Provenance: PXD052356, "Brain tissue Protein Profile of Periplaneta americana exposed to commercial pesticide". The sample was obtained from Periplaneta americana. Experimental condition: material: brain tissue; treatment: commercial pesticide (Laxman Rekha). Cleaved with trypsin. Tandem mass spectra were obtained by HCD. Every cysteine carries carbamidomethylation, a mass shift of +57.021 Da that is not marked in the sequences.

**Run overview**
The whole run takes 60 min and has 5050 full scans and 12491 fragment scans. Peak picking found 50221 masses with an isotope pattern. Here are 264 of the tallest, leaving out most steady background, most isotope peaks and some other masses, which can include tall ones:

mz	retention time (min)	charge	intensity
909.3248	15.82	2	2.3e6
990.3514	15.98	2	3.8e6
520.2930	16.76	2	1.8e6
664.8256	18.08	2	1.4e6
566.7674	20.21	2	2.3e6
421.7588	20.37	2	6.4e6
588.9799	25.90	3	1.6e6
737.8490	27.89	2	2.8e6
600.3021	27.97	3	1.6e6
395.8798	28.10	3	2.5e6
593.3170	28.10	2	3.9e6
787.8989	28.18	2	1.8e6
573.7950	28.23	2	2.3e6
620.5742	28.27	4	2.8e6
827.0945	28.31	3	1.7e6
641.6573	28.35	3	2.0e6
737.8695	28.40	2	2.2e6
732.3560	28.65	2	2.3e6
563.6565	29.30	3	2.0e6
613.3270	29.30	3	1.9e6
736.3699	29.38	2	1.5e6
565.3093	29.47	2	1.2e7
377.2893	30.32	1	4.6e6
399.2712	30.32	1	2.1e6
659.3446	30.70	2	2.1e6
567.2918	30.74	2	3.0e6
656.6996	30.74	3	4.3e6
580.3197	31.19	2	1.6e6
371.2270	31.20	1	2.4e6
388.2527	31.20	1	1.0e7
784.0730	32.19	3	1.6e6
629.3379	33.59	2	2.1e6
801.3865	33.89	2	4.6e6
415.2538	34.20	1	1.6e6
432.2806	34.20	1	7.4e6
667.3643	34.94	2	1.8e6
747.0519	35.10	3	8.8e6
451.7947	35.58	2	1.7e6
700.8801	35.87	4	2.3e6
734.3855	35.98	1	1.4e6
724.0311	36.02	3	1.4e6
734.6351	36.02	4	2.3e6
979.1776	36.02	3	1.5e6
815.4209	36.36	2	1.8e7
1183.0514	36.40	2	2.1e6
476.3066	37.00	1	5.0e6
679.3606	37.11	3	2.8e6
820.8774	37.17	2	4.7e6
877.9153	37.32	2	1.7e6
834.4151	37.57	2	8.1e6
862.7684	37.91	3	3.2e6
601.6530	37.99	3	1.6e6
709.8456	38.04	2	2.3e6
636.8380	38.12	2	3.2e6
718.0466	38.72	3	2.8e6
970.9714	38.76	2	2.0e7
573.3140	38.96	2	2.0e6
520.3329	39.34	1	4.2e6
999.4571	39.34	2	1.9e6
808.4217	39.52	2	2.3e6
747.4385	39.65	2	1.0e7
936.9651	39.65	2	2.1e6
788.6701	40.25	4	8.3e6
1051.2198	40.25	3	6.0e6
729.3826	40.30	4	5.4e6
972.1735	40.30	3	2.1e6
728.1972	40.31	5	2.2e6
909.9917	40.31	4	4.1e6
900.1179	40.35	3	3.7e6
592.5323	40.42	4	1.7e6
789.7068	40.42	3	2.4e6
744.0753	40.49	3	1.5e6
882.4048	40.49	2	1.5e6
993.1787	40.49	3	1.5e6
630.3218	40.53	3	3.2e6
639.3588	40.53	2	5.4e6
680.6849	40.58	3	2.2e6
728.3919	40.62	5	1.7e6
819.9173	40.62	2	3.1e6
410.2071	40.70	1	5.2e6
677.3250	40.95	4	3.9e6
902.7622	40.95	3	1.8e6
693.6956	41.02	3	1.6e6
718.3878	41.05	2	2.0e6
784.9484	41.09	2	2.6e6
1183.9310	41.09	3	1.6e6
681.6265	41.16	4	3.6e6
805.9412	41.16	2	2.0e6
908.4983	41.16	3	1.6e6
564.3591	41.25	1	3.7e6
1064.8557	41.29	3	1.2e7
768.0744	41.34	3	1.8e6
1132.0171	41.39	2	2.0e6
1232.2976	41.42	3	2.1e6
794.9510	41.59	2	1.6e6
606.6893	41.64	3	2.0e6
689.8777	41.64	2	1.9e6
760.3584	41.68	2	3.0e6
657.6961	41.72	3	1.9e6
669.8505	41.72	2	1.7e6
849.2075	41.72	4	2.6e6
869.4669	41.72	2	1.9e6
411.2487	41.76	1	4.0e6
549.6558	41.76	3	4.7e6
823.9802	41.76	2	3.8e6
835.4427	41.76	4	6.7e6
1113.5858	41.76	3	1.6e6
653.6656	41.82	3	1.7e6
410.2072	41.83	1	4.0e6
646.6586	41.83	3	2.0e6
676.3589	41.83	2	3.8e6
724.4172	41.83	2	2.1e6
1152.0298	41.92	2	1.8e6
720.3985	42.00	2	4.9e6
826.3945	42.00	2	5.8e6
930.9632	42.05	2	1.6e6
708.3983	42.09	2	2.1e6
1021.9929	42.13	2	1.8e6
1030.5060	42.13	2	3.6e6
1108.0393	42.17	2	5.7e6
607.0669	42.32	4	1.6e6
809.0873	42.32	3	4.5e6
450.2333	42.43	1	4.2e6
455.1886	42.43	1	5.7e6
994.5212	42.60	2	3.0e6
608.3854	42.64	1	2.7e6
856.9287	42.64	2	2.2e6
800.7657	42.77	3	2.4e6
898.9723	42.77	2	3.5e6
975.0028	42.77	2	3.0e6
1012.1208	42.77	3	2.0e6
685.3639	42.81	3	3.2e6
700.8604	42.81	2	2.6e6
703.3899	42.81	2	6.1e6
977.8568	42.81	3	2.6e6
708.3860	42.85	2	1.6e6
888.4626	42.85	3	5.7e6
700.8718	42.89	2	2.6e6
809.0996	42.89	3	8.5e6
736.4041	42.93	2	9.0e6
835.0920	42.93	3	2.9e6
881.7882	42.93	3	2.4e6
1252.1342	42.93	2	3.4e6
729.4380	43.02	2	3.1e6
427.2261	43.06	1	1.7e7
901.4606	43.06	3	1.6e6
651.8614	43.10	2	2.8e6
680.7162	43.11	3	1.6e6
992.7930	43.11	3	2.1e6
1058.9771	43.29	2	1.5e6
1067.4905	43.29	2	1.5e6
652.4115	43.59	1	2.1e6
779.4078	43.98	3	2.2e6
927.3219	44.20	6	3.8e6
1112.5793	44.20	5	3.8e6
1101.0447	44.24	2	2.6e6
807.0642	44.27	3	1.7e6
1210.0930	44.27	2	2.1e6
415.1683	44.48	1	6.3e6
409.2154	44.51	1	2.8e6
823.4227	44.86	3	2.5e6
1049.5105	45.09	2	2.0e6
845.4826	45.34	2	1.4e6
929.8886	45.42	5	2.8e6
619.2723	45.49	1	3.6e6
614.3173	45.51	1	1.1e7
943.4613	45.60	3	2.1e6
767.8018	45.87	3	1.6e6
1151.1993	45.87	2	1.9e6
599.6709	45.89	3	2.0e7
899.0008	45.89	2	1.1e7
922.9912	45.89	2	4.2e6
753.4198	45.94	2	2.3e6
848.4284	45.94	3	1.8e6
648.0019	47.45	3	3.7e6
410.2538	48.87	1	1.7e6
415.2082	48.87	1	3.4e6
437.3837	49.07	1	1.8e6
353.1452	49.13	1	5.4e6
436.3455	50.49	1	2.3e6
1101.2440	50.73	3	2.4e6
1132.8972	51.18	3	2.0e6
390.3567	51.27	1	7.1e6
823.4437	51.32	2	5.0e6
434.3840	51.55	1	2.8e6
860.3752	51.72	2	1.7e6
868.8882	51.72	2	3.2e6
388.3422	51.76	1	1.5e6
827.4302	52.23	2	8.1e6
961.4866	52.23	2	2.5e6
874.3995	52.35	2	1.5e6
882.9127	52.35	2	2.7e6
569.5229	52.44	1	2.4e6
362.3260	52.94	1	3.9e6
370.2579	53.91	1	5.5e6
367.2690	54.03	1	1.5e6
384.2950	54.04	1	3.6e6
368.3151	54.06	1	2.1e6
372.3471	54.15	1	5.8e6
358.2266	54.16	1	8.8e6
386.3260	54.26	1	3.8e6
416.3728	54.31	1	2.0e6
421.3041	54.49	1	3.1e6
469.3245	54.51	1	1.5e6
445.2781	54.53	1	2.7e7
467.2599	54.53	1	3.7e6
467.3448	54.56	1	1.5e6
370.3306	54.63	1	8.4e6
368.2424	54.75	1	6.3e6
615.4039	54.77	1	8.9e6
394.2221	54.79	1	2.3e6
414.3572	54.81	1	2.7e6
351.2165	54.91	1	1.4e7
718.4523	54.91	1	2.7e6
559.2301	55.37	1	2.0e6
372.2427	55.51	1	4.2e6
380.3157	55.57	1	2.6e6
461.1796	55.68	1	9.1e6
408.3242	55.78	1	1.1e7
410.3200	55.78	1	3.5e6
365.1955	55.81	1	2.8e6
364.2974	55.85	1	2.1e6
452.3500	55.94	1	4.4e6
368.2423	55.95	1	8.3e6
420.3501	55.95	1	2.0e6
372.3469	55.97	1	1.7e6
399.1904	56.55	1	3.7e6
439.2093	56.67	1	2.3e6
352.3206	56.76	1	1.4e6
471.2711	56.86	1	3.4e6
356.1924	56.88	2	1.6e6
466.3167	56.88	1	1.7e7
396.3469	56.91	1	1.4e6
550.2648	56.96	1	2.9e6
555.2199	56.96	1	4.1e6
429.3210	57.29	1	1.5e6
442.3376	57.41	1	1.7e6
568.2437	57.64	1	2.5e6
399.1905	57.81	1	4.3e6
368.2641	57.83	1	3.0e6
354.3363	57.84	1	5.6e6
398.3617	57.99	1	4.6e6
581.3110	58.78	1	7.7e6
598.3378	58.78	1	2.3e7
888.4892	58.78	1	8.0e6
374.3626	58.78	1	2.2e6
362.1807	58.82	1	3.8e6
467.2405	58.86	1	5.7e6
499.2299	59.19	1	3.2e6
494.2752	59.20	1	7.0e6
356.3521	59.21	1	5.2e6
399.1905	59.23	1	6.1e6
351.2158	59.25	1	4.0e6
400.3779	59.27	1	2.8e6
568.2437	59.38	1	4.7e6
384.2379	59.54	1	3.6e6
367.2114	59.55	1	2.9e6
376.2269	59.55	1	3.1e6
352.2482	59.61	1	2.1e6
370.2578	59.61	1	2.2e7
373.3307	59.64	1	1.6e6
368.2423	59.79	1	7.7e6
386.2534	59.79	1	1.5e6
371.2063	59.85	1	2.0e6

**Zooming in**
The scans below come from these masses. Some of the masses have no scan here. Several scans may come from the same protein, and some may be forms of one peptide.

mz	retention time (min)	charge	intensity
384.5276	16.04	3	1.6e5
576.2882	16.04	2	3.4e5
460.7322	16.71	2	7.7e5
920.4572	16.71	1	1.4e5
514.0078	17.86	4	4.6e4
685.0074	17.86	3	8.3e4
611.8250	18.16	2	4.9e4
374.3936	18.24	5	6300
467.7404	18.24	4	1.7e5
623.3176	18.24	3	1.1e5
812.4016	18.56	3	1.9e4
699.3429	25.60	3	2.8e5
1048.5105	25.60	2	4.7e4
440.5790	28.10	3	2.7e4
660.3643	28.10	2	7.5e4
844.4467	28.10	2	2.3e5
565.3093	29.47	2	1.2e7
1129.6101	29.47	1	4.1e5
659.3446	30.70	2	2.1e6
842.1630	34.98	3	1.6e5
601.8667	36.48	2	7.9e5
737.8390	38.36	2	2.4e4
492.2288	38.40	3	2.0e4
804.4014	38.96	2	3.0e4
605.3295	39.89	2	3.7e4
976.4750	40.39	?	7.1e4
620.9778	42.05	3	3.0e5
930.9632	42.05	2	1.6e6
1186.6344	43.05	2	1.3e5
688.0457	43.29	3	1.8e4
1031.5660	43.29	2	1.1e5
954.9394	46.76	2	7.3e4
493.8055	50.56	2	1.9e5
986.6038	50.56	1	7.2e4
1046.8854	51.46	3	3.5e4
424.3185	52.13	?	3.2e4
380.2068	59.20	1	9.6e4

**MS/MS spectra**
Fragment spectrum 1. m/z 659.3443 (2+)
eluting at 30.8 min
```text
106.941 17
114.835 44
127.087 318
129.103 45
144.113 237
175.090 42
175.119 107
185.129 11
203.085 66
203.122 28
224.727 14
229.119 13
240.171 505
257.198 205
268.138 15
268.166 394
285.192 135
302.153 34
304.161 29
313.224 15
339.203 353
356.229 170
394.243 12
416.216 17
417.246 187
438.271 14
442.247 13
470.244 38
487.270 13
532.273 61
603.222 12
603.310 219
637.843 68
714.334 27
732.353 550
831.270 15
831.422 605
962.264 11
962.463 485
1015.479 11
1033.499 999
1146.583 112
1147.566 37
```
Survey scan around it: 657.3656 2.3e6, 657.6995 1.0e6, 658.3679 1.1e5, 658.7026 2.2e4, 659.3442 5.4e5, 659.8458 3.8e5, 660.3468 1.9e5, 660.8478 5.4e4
Assigned peaks:
y1 +R 175.119
y2 +E 304.161
y3 +L 417.246
y4 +D 532.273
y5 +A 603.310
y6 +E 732.353
y7 +V 831.422
y7(2+) 416.216
y8 +M 962.463
y9 +A 1033.499
y10 +L 1146.583
b2 +K(carb)L 285.192
b3 +A 356.229
b4 +M 487.270
b2-NH3 268.166
b3-NH3 339.203
b4-NH3 470.244
a1 144.113
a2 257.198
int AM-CO 175.090
int LA 185.129
int AM 203.085
int VE 229.119
int AMV 302.153
Peptide call: K(carb)LAMVEADLER
Assignment confidence: fairly high, 90%
From: Tropomyosin Per a 7.0102 (P0DSM7)

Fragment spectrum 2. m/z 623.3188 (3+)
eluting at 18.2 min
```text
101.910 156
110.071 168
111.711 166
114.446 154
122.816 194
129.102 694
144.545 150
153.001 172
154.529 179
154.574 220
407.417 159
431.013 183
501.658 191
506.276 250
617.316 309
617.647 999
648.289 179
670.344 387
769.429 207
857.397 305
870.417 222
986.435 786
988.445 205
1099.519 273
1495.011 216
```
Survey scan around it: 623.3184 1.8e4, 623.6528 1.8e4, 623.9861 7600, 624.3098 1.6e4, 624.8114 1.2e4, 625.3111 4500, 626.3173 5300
Assigned peaks:
y5 670.344
y6 +V 769.429
y8(2+) +EL 506.276
b7 857.397
b8 +E 986.435
b9 +L 1099.519
y1-H2O 129.102
parent-H2O(3+) 617.316
parent-NH3(3+) 617.647
imm(H) 110.071
Peptide call: EVDRLEDELVHEKEK
Assignment confidence: fairly high, 90%
From: Tropomyosin Per a 7.0102 (P0DSM7)

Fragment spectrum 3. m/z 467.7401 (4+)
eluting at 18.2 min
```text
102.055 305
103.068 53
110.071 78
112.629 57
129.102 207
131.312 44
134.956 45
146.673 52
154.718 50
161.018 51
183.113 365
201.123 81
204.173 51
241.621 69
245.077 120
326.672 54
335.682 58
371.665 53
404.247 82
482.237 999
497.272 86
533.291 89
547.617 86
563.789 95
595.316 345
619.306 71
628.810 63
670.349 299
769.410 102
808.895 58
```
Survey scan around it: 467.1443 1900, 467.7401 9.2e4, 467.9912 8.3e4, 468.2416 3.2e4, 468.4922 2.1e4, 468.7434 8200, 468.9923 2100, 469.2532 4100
Assigned peaks:
y3 +KEK 404.247
y4 +E 533.291
y5 +H 670.349
y5(2+) 335.682
y6 +V 769.410
y9(2+) +DEL 563.789
y1-H2O 129.102
y5-H2O(2+) 326.672
y8-H2O(2+) 497.272
y10-H2O(2+) 619.306
b4-H2O 482.237
b4-H2O(2+) 241.621
b5-H2O 595.316
a1 102.055
a2 201.123
int ED 245.077
imm(H) 110.071
Peptide call: EVDRLEDELVHEKEK
Assignment confidence: fairly high, 90%
From: Tropomyosin Per a 7.0102 (P0DSM7)

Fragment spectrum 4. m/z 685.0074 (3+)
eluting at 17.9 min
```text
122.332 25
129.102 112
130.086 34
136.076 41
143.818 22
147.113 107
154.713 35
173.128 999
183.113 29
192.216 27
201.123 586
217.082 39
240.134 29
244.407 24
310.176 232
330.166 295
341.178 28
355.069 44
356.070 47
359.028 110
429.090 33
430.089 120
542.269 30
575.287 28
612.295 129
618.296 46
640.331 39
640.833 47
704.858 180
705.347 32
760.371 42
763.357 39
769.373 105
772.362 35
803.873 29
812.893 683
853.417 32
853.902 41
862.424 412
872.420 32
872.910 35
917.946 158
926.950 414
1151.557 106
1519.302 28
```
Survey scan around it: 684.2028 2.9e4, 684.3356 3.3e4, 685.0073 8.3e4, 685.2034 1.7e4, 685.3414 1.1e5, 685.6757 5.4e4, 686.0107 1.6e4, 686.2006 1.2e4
Assigned peaks:
y1 +K 147.113
y2 +Y 310.176
y6 853.417
y9 +ANL 1151.557
y10(2+) +K 640.331
y11(2+) +E 704.858
y12(2+) +E 769.373
y13(2+) +S 812.893
y14(2+) +V 862.424
y14(3+) 575.287
y15(2+) +E 926.950
b2 +SL 201.123
b3 +E 330.166
b15(2+) 872.420
y1-H2O 129.102
y1-NH3 130.086
y12-H2O(2+) 760.371
y14-NH3(2+) 853.902
y15-H2O(2+) 917.946
b2-H2O 183.113
a2 173.128
int SE 217.082
imm(Y) 136.076
y10(2+) isotope 640.833
Peptide call: SLEVSEEKANLREEEYK
Assignment confidence: high, 99%
From: Tropomyosin Per a 7.0102 (P0DSM7)

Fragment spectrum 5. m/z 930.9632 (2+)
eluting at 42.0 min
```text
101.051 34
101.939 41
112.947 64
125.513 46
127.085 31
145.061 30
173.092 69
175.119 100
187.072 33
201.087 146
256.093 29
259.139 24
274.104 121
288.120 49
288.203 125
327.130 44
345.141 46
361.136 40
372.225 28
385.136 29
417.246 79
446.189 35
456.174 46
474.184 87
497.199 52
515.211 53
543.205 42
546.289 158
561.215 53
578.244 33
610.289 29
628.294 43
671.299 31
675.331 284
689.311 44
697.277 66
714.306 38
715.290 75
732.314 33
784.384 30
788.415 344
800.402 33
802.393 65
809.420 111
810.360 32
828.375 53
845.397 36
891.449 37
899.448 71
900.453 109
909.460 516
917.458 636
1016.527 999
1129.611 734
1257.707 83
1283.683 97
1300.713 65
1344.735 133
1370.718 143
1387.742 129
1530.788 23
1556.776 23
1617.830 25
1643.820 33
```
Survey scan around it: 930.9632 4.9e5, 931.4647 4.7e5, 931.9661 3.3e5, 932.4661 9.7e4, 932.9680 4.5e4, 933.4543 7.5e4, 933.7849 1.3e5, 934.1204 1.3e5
Assigned peaks:
y1 +R 175.119
y2 +L 288.203
y3 +E 417.246
y4 +E 546.289
y5 +E 675.331
y6 +L 788.415
y7 +E 917.458
y8 +V 1016.527
y9 +I 1129.611
y10 +K(carb) 1300.713
y11 +S 1387.742
b2 +AE 201.087
b3 +S 288.120
b4 +G 345.141
b5 +E 474.184
b6 +S 561.215
b7 +K(carb) 732.314
b8 +I 845.397
y7-H2O 899.448
y10-NH3 1283.683
y11-NH3 1370.718
y13-NH3 1556.776
y14-NH3 1643.820
b4-H2O 327.130
b5-H2O 456.174
b6-H2O 543.205
b7-H2O 714.306
b7-NH3 715.290
b8-NH3 828.375
a2 173.092
a5 446.189
int SG 145.061
int GE 187.072
int ESG-H2O 256.093
int SK(carb) 259.139
int ESG 274.104
int SGES 361.136
int SK(carb)I 372.225
Peptide call: AESGESK(carb)IVELEEELR
Assignment confidence: fairly high, 90%
From: Tropomyosin Per a 7.0102 (P0DSM7)

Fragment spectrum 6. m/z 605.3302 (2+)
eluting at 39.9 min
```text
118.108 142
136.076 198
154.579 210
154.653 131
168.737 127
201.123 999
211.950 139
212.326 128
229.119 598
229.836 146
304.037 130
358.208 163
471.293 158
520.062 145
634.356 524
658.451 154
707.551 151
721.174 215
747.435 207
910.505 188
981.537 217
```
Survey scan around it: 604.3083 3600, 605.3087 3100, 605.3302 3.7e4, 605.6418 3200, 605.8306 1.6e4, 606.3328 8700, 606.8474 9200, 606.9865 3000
Assigned peaks:
y4 358.208
y5 +I 471.293
y6 +Y 634.356
y7 +L 747.435
y8 +Y 910.505
y9 +A 981.537
b2 +DL 229.119
a2 201.123
imm(Y) 136.076
Peptide call: DLAYLYIGGPK
Assignment confidence: high, 99%
From: Carboxylic ester hydrolase (ANN_12221, A0ABQ8TFX0)

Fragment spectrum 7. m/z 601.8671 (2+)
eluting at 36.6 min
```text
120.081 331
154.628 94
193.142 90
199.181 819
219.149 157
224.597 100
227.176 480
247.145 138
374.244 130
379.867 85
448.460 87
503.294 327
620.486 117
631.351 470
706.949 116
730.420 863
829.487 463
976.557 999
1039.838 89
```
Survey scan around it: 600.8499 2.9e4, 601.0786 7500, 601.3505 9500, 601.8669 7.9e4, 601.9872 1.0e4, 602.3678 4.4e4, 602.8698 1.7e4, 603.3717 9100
Assigned peaks: no ion series assigned
Peptide call: unassigned

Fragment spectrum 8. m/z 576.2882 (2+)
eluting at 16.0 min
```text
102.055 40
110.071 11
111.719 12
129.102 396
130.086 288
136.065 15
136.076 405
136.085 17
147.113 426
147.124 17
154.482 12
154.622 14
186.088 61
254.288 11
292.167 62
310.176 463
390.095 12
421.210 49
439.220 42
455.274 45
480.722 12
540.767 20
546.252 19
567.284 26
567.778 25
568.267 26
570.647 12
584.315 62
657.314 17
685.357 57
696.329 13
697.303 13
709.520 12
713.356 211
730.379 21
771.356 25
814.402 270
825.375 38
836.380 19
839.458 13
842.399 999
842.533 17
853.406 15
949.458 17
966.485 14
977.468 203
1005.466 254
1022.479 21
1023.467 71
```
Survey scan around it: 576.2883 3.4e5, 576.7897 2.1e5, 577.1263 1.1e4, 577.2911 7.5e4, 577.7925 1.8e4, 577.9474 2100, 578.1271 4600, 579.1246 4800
Relative to scan 4, this peptide measures about 901.44 Da lighter. Recurring here: that scan's y1, y2 and y6.
Assigned peaks:
y1 +K 147.113
y2 +Y 310.176
y3 +E 439.220
y4 +E 568.267
y5 +E 697.303
y6 +R 853.406
y7 +L 966.485
y8(2+) +N 540.767
b2 +AN 186.088
b4 +LR 455.274
b5 +E 584.315
b6 +E 713.356
b7 +E 842.399
b8 +Y 1005.466
y1-H2O 129.102
y1-NH3 130.086
y2-H2O 292.167
y3-H2O 421.210
y6-NH3 836.380
y7-NH3 949.458
b6-NH3 696.329
b7-NH3 825.375
a7 814.402
a8 977.468
parent-H2O(2+) 567.284
parent-NH3(2+) 567.778
imm(E) 102.055
imm(Y) 136.076
Peptide call: ANLREEEYK
Assignment confidence: high, 99%
From: Tropomyosin Per a 7.0102 (P0DSM7)

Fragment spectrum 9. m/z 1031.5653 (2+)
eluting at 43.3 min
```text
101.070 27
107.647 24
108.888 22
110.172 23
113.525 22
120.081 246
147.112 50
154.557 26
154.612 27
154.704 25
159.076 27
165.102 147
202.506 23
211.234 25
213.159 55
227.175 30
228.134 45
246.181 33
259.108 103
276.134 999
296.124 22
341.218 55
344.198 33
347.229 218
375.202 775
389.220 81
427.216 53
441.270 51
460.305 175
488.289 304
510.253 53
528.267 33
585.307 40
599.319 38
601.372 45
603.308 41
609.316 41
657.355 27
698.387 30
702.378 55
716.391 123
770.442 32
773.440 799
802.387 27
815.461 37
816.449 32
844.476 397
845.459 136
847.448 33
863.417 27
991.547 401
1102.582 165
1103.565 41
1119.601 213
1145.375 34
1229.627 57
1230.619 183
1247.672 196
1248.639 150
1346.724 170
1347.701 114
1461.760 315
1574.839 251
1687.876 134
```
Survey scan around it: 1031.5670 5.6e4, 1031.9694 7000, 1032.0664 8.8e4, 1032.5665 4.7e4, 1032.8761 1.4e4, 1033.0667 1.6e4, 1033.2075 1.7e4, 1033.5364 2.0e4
Assigned peaks:
y1 +K 147.112
y2 +V 246.181
y3 +T 347.229
y7 773.440
y8 +A 844.476
y9 +F 991.547
y10 +Q 1119.601
y11 +Q 1247.672
y12 +V 1346.724
y13 +D 1461.760
y14 +L 1574.839
b2 +FQ 276.134
b3 +V 375.202
b4 +I 488.289
b5 +L 601.372
b6 +D 716.391
b7 +V 815.461
y10-NH3 1102.582
b2-NH3 259.108
b6-H2O 698.387
int VI 213.159
int IL 227.175
int QV 228.134
int QVI 341.218
int PSEI 427.216
int VILD 441.270
int PSEIT 528.267
imm(Q) 101.070
imm(F) 120.081
Peptide call: FQVILDVQQFAPSEITVK
Assignment confidence: high, 99%
From: SHSP domain-containing protein (ANN_15856, A0ABQ8SIJ9)

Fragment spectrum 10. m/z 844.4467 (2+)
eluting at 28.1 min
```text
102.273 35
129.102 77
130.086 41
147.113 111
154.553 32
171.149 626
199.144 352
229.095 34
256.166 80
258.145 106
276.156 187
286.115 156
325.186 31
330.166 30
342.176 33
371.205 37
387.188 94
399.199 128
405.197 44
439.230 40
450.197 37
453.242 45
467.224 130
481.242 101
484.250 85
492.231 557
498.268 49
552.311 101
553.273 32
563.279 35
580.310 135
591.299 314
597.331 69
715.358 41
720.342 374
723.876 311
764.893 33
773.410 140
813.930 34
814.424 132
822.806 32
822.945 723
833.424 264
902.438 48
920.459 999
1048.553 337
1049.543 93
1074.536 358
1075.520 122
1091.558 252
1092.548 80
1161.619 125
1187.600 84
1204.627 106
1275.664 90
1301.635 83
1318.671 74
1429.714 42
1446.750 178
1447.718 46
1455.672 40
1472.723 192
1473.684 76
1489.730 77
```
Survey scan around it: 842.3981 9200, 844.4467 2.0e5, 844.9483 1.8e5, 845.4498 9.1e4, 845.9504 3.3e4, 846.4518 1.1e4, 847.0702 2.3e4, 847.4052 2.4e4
Assigned peaks:
y1 +K 147.113
y2 +E 276.156
y3 +E 405.197
y4 +S 492.231
y5 +V 591.299
y6 +E 720.342
y7 +L 833.424
y8 +S 920.459
y9 +K(carb) 1091.558
b2 +VV 199.144
b3 +G 256.166
b5 +NN 484.250
b6 +L 597.331
y1-H2O 129.102
y1-NH3 130.086
y2-H2O 258.145
y3-H2O 387.188
y8-H2O 902.438
y9-NH3 1074.536
y13-NH3 1472.723
b5-NH3 467.224
b6-NH3 580.310
a2 171.149
int NN 229.095
int GNN 286.115
int SLE 330.166
int NNL 342.176
int GNNL 399.199
Peptide call: VVGNNLK(carb)SLEVSEEK
Assignment confidence: fairly high, 90%
From: Tropomyosin Per a 7.0102 (P0DSM7)

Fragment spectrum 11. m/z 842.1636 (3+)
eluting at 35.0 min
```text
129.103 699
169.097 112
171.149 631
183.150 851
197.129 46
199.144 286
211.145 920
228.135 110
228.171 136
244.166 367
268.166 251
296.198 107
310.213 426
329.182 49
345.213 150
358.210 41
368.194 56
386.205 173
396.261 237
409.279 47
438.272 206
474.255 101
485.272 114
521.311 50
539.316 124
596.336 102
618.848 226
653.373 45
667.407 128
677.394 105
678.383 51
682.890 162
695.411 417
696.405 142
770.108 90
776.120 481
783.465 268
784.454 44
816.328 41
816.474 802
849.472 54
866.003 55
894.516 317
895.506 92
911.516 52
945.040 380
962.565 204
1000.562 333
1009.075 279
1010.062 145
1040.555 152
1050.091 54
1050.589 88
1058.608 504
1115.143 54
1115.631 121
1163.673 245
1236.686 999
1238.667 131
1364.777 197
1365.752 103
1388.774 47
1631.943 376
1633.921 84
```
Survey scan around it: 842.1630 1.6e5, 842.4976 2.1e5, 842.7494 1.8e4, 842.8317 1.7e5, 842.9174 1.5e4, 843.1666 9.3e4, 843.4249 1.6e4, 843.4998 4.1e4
Assigned peaks:
y2 +PK 244.166
y3 +T 345.213
y4 +E 474.255
y7 +PIV 783.465
y8 +Q 911.516
y9 +E 1040.555
y11 +PV 1236.686
y11(2+) 618.848
y12 +K 1364.777
y12(2+) 682.890
y15 +PAV 1631.943
y15(2+) 816.474
y16(2+) +V 866.003
y17(2+) +G 894.516
y18(2+) +T 945.040
y19(2+) +Q 1009.075
y20(2+) +V 1058.608
y21(2+) +I 1115.143
y22(2+) +P 1163.673
y22(3+) 776.120
b2 +VV 199.144
b3 +P 296.198
b4 +I 409.279
y1-H2O 129.103
y19-NH3(2+) 1000.562
y20-NH3(2+) 1050.091
a2 171.149
int PA 169.097
int PI-CO 183.150
int VP 197.129
int PI 211.145
int VQ 228.135
int VK 228.171
int VPA 268.166
int VPI 310.213
int VQT 329.182
int VQTG 386.205
int PAVK 396.261
int PIVQ 438.272
int PIVQT 539.316
int PIVQTG 596.336
y20-NH3(2+) isotope 1050.589
Peptide call: VVPIVQTGVPAVKPVEQPIVETPK
Assignment confidence: high, 99%
From: SHSP domain-containing protein (ANN_15856, A0ABQ8SIJ9)

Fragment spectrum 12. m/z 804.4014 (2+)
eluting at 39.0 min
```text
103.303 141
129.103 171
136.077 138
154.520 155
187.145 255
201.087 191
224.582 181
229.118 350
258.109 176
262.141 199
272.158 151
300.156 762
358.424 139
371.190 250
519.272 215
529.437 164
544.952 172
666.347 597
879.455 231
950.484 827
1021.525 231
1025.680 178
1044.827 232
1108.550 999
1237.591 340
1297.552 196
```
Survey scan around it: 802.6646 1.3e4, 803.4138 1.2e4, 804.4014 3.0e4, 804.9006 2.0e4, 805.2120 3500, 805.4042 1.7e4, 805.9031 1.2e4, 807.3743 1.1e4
Assigned peaks:
y2 +DK 262.141
y5 +GSI 519.272
y6 +F 666.347
y8 +NV 879.455
y9 +A 950.484
y10 +A 1021.525
y11 +S 1108.550
y12 +E 1237.591
b2 +ID 229.118
b3 +A 300.156
b4 +A 371.190
y1-H2O 129.103
a3 272.158
int AE 201.087
int DAA 258.109
Peptide call: IDAAESAANVFGSIDK
Assignment confidence: high, 99%
From: Adenylate kinase active site lid domain-containing protein (ANN_20262, A0ABQ8SCL5)

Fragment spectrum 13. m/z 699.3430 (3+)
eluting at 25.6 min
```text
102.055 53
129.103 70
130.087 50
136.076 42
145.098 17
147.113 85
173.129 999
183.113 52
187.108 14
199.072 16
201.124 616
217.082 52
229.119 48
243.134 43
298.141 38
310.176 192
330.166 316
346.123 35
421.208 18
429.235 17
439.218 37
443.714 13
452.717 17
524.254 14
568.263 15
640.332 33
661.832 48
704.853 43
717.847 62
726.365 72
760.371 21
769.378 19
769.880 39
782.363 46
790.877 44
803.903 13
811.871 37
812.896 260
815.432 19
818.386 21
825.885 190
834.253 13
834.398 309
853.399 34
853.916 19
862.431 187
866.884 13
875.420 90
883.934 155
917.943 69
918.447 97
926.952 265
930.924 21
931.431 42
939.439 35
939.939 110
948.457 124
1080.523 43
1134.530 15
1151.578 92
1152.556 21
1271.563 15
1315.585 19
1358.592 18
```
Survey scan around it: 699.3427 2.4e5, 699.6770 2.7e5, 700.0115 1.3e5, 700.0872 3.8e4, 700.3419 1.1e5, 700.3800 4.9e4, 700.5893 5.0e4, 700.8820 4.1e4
Relative to scan 4, this peptide measures about 43.01 Da heavier. Recurring here: that scan's b2, b3, y1, y2, y6 and y9. Shifted by that mass, divided by the ion's charge: that scan's y10(2+) to 661.832, y11(2+) to 726.365, y12(2+) to 790.877, y13(2+) to 834.398, y14(2+) to 883.934.
Assigned peaks:
y1 +K 147.113
y2 +Y 310.176
y3 +E 439.218
y4 +E 568.263
y6 +RE 853.399
y8 +NL 1080.523
y9 +A 1151.578
y10(2+) +K(carb) 661.832
y11(2+) +E 726.365
y12(2+) +E 790.877
y13(2+) +S 834.398
y14(2+) +V 883.934
y15(2+) +E 948.457
b2 +SL 201.124
b3 +E 330.166
b4 +V 429.235
y1-H2O 129.103
y1-NH3 130.087
y3-H2O 421.208
y9-NH3 1134.530
y11-NH3(2+) 717.847
y12-NH3(2+) 782.363
y13-NH3(2+) 825.885
y14-NH3(2+) 875.420
y15-H2O(2+) 939.439
y15-NH3(2+) 939.939
b2-H2O 183.113
a2 173.129
int VS 187.108
int SE-H2O 199.072
int SE 217.082
int EV 229.119
int LE 243.134
int SEE 346.123
imm(E) 102.055
imm(Y) 136.076
Peptide call: SLEVSEEK(carb)ANLREEEYK
Assignment confidence: fairly high, 90%
From: Tropomyosin Per a 7.0102 (P0DSM7)

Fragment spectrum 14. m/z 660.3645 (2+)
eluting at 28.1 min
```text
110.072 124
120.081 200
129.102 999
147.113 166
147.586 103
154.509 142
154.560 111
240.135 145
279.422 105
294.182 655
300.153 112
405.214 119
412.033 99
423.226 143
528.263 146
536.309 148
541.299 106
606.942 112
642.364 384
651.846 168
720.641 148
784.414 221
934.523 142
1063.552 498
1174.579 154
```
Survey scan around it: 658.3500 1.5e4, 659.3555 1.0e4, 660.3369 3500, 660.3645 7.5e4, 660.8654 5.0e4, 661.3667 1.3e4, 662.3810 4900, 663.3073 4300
Assigned peaks:
y1 +K 147.113
y2 +F 294.182
y3 +E 423.226
y4 +I 536.309
y8 934.523
y9 +E 1063.552
b7 784.414
y1-H2O 129.102
y3-H2O 405.214
b2-NH3 240.135
parent-NH3(2+) 651.846
int LDA 300.153
imm(F) 120.081
Peptide call: KQELDAVIEFK
Assignment confidence: high, 99%
From: Adenylate kinase active site lid domain-containing protein (ANN_20262, A0ABQ8SCL5)

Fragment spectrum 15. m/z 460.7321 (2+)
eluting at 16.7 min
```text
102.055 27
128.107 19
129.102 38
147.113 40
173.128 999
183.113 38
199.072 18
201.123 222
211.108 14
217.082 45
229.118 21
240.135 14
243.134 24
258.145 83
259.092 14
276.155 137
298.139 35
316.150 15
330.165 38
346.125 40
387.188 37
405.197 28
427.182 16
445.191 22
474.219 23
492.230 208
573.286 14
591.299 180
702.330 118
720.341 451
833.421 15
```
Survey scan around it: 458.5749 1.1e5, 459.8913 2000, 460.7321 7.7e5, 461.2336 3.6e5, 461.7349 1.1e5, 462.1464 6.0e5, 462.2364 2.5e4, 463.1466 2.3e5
Relative to scan 4, this peptide measures about 1132.55 Da lighter. Recurring here: that scan's b2, b3 and y1.
Assigned peaks:
y1 +K 147.113
y2 +E 276.155
y3 +E 405.197
y4 +S 492.230
y5 +V 591.299
y6 +E 720.341
y7 +L 833.421
b2 +SL 201.123
b3 +E 330.165
y1-H2O 129.102
y2-H2O 258.145
y3-H2O 387.188
y4-H2O 474.219
y5-H2O 573.286
y6-H2O 702.330
b2-H2O 183.113
a2 173.128
int SE-H2O 199.072
int EV-H2O 211.108
int SE 217.082
int EV 229.118
int LE 243.134
int EE 259.092
int EVS-H2O 298.139
int EVS 316.150
int SEE 346.125
int EVSE 445.191
imm(E) 102.055
Peptide call: SLEVSEEK
Assignment confidence: high, 99%
From: Tropomyosin Per a 7.0102 (P0DSM7)

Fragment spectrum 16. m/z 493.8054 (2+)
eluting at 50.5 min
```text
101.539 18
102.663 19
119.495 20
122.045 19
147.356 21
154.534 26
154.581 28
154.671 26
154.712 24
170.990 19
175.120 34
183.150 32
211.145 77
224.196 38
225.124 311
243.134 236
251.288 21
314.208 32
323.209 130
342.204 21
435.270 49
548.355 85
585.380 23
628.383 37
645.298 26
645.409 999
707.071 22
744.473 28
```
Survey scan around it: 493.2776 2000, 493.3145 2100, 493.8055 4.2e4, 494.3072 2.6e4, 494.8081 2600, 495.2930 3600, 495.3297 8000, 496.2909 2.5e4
Assigned peaks:
y1 +R 175.120
y3 +LF 435.270
y4 +L 548.355
y5 +P 645.409
y5(2+) 323.209
y6 +V 744.473
b2 +(ac)-SL 243.134
b3 +V 342.204
y5-NH3 628.383
b2-H2O 225.124
a3 314.208
int PL-CO 183.150
int PL 211.145
Peptide call: (ac)-SLVPLLFR
Assignment confidence: high, 99%
From: SHSP domain-containing protein (ANN_15856, A0ABQ8SIJ9)

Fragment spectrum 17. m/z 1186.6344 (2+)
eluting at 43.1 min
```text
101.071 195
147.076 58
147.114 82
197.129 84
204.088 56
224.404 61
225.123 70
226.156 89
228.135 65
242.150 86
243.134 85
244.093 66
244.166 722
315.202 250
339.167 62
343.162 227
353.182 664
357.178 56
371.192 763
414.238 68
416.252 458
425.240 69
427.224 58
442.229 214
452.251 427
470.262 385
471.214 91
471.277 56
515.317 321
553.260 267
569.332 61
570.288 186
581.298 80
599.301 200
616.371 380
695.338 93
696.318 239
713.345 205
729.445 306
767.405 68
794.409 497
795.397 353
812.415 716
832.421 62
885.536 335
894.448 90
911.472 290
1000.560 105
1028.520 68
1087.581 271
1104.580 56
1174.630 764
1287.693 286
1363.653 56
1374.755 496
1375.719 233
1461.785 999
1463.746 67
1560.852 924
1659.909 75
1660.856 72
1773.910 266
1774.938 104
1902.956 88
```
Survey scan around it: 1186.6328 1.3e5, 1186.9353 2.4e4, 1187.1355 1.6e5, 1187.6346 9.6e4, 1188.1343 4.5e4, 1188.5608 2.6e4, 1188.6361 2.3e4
Assigned peaks:
y1 +K 147.114
y2 +P 244.166
y3 +A 315.202
y4 +T 416.252
y5 +V 515.317
y6 +T 616.371
y7 +L 729.445
y9 +GV 885.536
y10 +D 1000.560
y11 +S 1087.581
y12 +S 1174.630
y13 +L 1287.693
y14 +S 1374.755
y15 +S 1461.785
y16 +V 1560.852
y17 +V 1659.909
b2 +EI 243.134
b3 +Q 371.192
b4 +V 470.262
b5 +E 599.301
b6 +N 713.345
b7 +V 812.415
b8 +V 911.472
y2-H2O 226.156
b2-H2O 225.123
b3-H2O 353.182
b4-H2O 452.251
b5-H2O 581.298
b6-H2O 695.338
b6-NH3 696.318
b7-H2O 794.409
b7-NH3 795.397
b8-NH3 894.448
int QV 228.135
int IQ 242.150
int EN 244.093
int QVE-H2O 339.167
int VEN 343.162
int QVE 357.178
int VENV 442.229
imm(Q) 101.071
Peptide call: EIQVENVVSSLSSDGVLTVTAPK
Assignment confidence: high, 99%
From: SHSP domain-containing protein (ANN_15856, A0ABQ8SIJ9)

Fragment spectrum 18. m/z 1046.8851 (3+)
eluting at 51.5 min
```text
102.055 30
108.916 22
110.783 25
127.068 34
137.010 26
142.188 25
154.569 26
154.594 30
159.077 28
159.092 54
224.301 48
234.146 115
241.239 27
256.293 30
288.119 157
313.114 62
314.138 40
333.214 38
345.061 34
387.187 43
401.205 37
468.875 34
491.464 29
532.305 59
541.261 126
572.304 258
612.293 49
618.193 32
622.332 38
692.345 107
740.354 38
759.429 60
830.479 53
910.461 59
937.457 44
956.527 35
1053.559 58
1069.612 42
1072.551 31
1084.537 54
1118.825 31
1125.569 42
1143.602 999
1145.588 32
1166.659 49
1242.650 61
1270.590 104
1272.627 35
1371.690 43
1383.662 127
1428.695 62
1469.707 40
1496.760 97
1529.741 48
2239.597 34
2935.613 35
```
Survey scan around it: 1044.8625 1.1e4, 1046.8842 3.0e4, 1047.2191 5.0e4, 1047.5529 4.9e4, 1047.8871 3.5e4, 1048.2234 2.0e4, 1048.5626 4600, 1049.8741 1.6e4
Assigned peaks:
y2 +SK 234.146
y3 +V 333.214
y5 +QA 532.305
y7 +QV 759.429
y8 +A 830.479
y11 +PTD 1143.602
y11(2+) 572.304
y12 +V 1242.650
y13 +E 1371.690
b6 541.261
b10 937.457
b11 +F 1084.537
b12 +W 1270.590
b14 +LL 1496.760
y11-H2O 1125.569
b4-H2O 313.114
int TG 159.077
int TGE 288.119
int TGEV 387.187
int PTDAQV 612.293
imm(E) 102.055
imm(W) 159.092
Peptide call: GGSEPLPEGLFWLLITGEVPTDAQVQAVSK
Assignment confidence: fairly high, 90%
From: Citrate synthase (ANN_12463, A0ABQ8THM6)

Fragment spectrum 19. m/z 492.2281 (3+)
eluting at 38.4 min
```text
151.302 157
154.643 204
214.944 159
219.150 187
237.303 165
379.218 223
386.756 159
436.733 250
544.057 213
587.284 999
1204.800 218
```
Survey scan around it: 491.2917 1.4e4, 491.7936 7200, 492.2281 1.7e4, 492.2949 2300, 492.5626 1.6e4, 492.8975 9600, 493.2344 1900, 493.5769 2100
Assigned peaks:
y6(2+) 379.218
y7(2+) +D 436.733
y9(2+) +WD 587.284
Peptide call: DWWDDIERPSR
Assignment confidence: fairly high, 90%
From: SHSP domain-containing protein (ANN_15856, A0ABQ8SIJ9)

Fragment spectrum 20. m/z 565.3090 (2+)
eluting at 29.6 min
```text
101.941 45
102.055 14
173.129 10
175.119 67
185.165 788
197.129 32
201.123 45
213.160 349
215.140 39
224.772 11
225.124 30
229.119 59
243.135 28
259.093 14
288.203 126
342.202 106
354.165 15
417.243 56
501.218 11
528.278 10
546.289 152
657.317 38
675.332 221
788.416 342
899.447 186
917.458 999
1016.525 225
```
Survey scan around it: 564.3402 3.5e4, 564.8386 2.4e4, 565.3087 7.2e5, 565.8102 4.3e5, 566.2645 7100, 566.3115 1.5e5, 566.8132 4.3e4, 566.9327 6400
Relative to scan 5, the neutral mass is about 731.31 Da lighter. Recurring here: scan 5's y1, y2, y3, y4, y5, y6, y7 and y8.
Assigned peaks:
y1 +R 175.119
y2 +L 288.203
y3 +E 417.243
y4 +E 546.289
y5 +E 675.332
y6 +L 788.416
y7 +E 917.458
y8 +V 1016.525
b2 +IV 213.160
b3 +E 342.202
y4-H2O 528.278
y5-H2O 657.317
y7-H2O 899.447
a2 185.165
int VE-CO 201.123
int EL-CO 215.140
int EL-H2O 225.124
int VE 229.119
int EL 243.135
int EE 259.093
int ELEE 501.218
imm(E) 102.055
Peptide call: IVELEEELR
Assignment confidence: high, 99%
From: Tropomyosin Per a 7.0102 (P0DSM7)

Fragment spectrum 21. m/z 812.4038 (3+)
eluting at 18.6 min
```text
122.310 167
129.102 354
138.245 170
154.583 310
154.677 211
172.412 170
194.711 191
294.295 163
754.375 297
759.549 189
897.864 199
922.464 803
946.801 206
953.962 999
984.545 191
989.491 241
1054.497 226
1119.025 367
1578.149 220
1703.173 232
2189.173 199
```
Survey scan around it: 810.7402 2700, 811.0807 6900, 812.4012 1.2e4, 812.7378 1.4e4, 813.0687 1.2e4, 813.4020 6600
Assigned peaks: no ion series assigned
Peptide call: none found

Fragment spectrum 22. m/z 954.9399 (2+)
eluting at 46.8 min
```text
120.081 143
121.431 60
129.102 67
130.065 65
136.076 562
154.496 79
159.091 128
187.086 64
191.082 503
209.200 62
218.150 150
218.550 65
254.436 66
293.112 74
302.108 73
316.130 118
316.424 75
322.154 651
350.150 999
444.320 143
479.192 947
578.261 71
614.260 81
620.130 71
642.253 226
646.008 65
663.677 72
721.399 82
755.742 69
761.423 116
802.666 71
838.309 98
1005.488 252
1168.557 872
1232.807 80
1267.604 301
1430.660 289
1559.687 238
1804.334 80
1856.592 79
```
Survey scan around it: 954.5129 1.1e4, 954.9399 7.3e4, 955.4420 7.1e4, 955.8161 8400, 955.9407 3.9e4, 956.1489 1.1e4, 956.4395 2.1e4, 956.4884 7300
Assigned peaks:
y2 +AK 218.150
y4 +LI 444.320
y7 +AMD 761.423
y9 +ED 1005.488
y10 +Y 1168.557
y11 +V 1267.604
y12 +Y 1430.660
b2 +YW 350.150
b3 +E 479.192
b4 +Y 642.253
y1-H2O 129.102
a2 322.154
a4 614.260
int EY 293.112
int WE 316.130
int WEYV 578.261
imm(Y) 136.076
imm(W) 159.091
Peptide call: YWEYVYEDAMDLIAK
Assignment confidence: high, 99%
From: Citrate synthase (ANN_12463, A0ABQ8THM6)

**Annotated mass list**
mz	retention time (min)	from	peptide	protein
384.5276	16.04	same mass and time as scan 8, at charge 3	ANLREEEYK	Tropomyosin Per a 7.0102 (P0DSM7)
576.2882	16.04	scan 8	ANLREEEYK	Tropomyosin Per a 7.0102 (P0DSM7)
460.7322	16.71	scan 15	SLEVSEEK	Tropomyosin Per a 7.0102 (P0DSM7)
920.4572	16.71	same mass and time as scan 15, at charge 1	SLEVSEEK	Tropomyosin Per a 7.0102 (P0DSM7)
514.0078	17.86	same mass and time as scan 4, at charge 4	SLEVSEEKANLREEEYK	Tropomyosin Per a 7.0102 (P0DSM7)
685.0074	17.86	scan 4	SLEVSEEKANLREEEYK	Tropomyosin Per a 7.0102 (P0DSM7)
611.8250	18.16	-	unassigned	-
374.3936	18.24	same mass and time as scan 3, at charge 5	EVDRLEDELVHEKEK	Tropomyosin Per a 7.0102 (P0DSM7)
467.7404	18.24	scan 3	EVDRLEDELVHEKEK	Tropomyosin Per a 7.0102 (P0DSM7)
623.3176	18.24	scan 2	EVDRLEDELVHEKEK	Tropomyosin Per a 7.0102 (P0DSM7)
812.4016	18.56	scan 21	unassigned	-
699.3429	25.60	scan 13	SLEVSEEK(carb)ANLREEEYK	Tropomyosin Per a 7.0102 (P0DSM7)
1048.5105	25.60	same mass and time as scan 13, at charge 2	SLEVSEEK(carb)ANLREEEYK	Tropomyosin Per a 7.0102 (P0DSM7)
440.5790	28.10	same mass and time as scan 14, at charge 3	KQELDAVIEFK	Adenylate kinase active site lid domain-containing protein (A0ABQ8SCL5)
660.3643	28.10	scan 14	KQELDAVIEFK	Adenylate kinase active site lid domain-containing protein (A0ABQ8SCL5)
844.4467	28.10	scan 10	VVGNNLK(carb)SLEVSEEK	Tropomyosin Per a 7.0102 (P0DSM7)
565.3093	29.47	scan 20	IVELEEELR	Tropomyosin Per a 7.0102 (P0DSM7)
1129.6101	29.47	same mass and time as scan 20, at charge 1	IVELEEELR	Tropomyosin Per a 7.0102 (P0DSM7)
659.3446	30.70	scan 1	K(carb)LAMVEADLER	Tropomyosin Per a 7.0102 (P0DSM7)
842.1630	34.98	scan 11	VVPIVQTGVPAVKPVEQPIVETPK	SHSP domain-containing protein (A0ABQ8SIJ9)
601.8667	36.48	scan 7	unassigned	-
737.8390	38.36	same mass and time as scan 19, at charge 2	DWWDDIERPSR	SHSP domain-containing protein (A0ABQ8SIJ9)
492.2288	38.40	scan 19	DWWDDIERPSR	SHSP domain-containing protein (A0ABQ8SIJ9)
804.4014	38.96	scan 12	IDAAESAANVFGSIDK	Adenylate kinase active site lid domain-containing protein (A0ABQ8SCL5)
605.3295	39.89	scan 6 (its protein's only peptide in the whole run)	DLAYLYIGGPK	Carboxylic ester hydrolase (A0ABQ8TFX0) (rests on one peptide)
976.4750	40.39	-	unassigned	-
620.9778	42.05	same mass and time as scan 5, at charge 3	AESGESK(carb)IVELEEELR	Tropomyosin Per a 7.0102 (P0DSM7)
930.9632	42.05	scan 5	AESGESK(carb)IVELEEELR	Tropomyosin Per a 7.0102 (P0DSM7)
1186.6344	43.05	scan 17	EIQVENVVSSLSSDGVLTVTAPK	SHSP domain-containing protein (A0ABQ8SIJ9)
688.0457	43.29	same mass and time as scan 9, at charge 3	FQVILDVQQFAPSEITVK	SHSP domain-containing protein (A0ABQ8SIJ9)
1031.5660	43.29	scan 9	FQVILDVQQFAPSEITVK	SHSP domain-containing protein (A0ABQ8SIJ9)
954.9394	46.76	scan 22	YWEYVYEDAMDLIAK	Citrate synthase (A0ABQ8THM6)
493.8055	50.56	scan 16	(ac)-SLVPLLFR	SHSP domain-containing protein (A0ABQ8SIJ9)
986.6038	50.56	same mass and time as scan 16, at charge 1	(ac)-SLVPLLFR	SHSP domain-containing protein (A0ABQ8SIJ9)
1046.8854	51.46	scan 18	GGSEPLPEGLFWLLITGEVPTDAQVQAVSK	Citrate synthase (A0ABQ8THM6)
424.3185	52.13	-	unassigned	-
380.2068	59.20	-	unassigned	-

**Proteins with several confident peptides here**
- Scans 1, 2, 3, 4, 5, 8, 10, 13, 15 and 20: 8 peptides of Tropomyosin Per a 7.0102 (P0DSM7). These scans cover residues 168-178, 183-222 and 252-266 of its 284 residues.
- Scans 9, 11, 16, 17 and 19: 5 peptides of SHSP domain-containing protein (ANN_15856, A0ABQ8SIJ9). These scans cover residues 2-20, 70-87, 122-144 and 155-178 of its 184 residues.
- Scans 12 and 14: 2 peptides of Adenylate kinase active site lid domain-containing protein (ANN_20262, A0ABQ8SCL5). These scans cover residues 243-253 and 334-349 of its 366 residues.
- Scans 18 and 22: 2 peptides of Citrate synthase (ANN_12463, A0ABQ8THM6). These scans cover residues 43-72 and 127-141 of its 396 residues.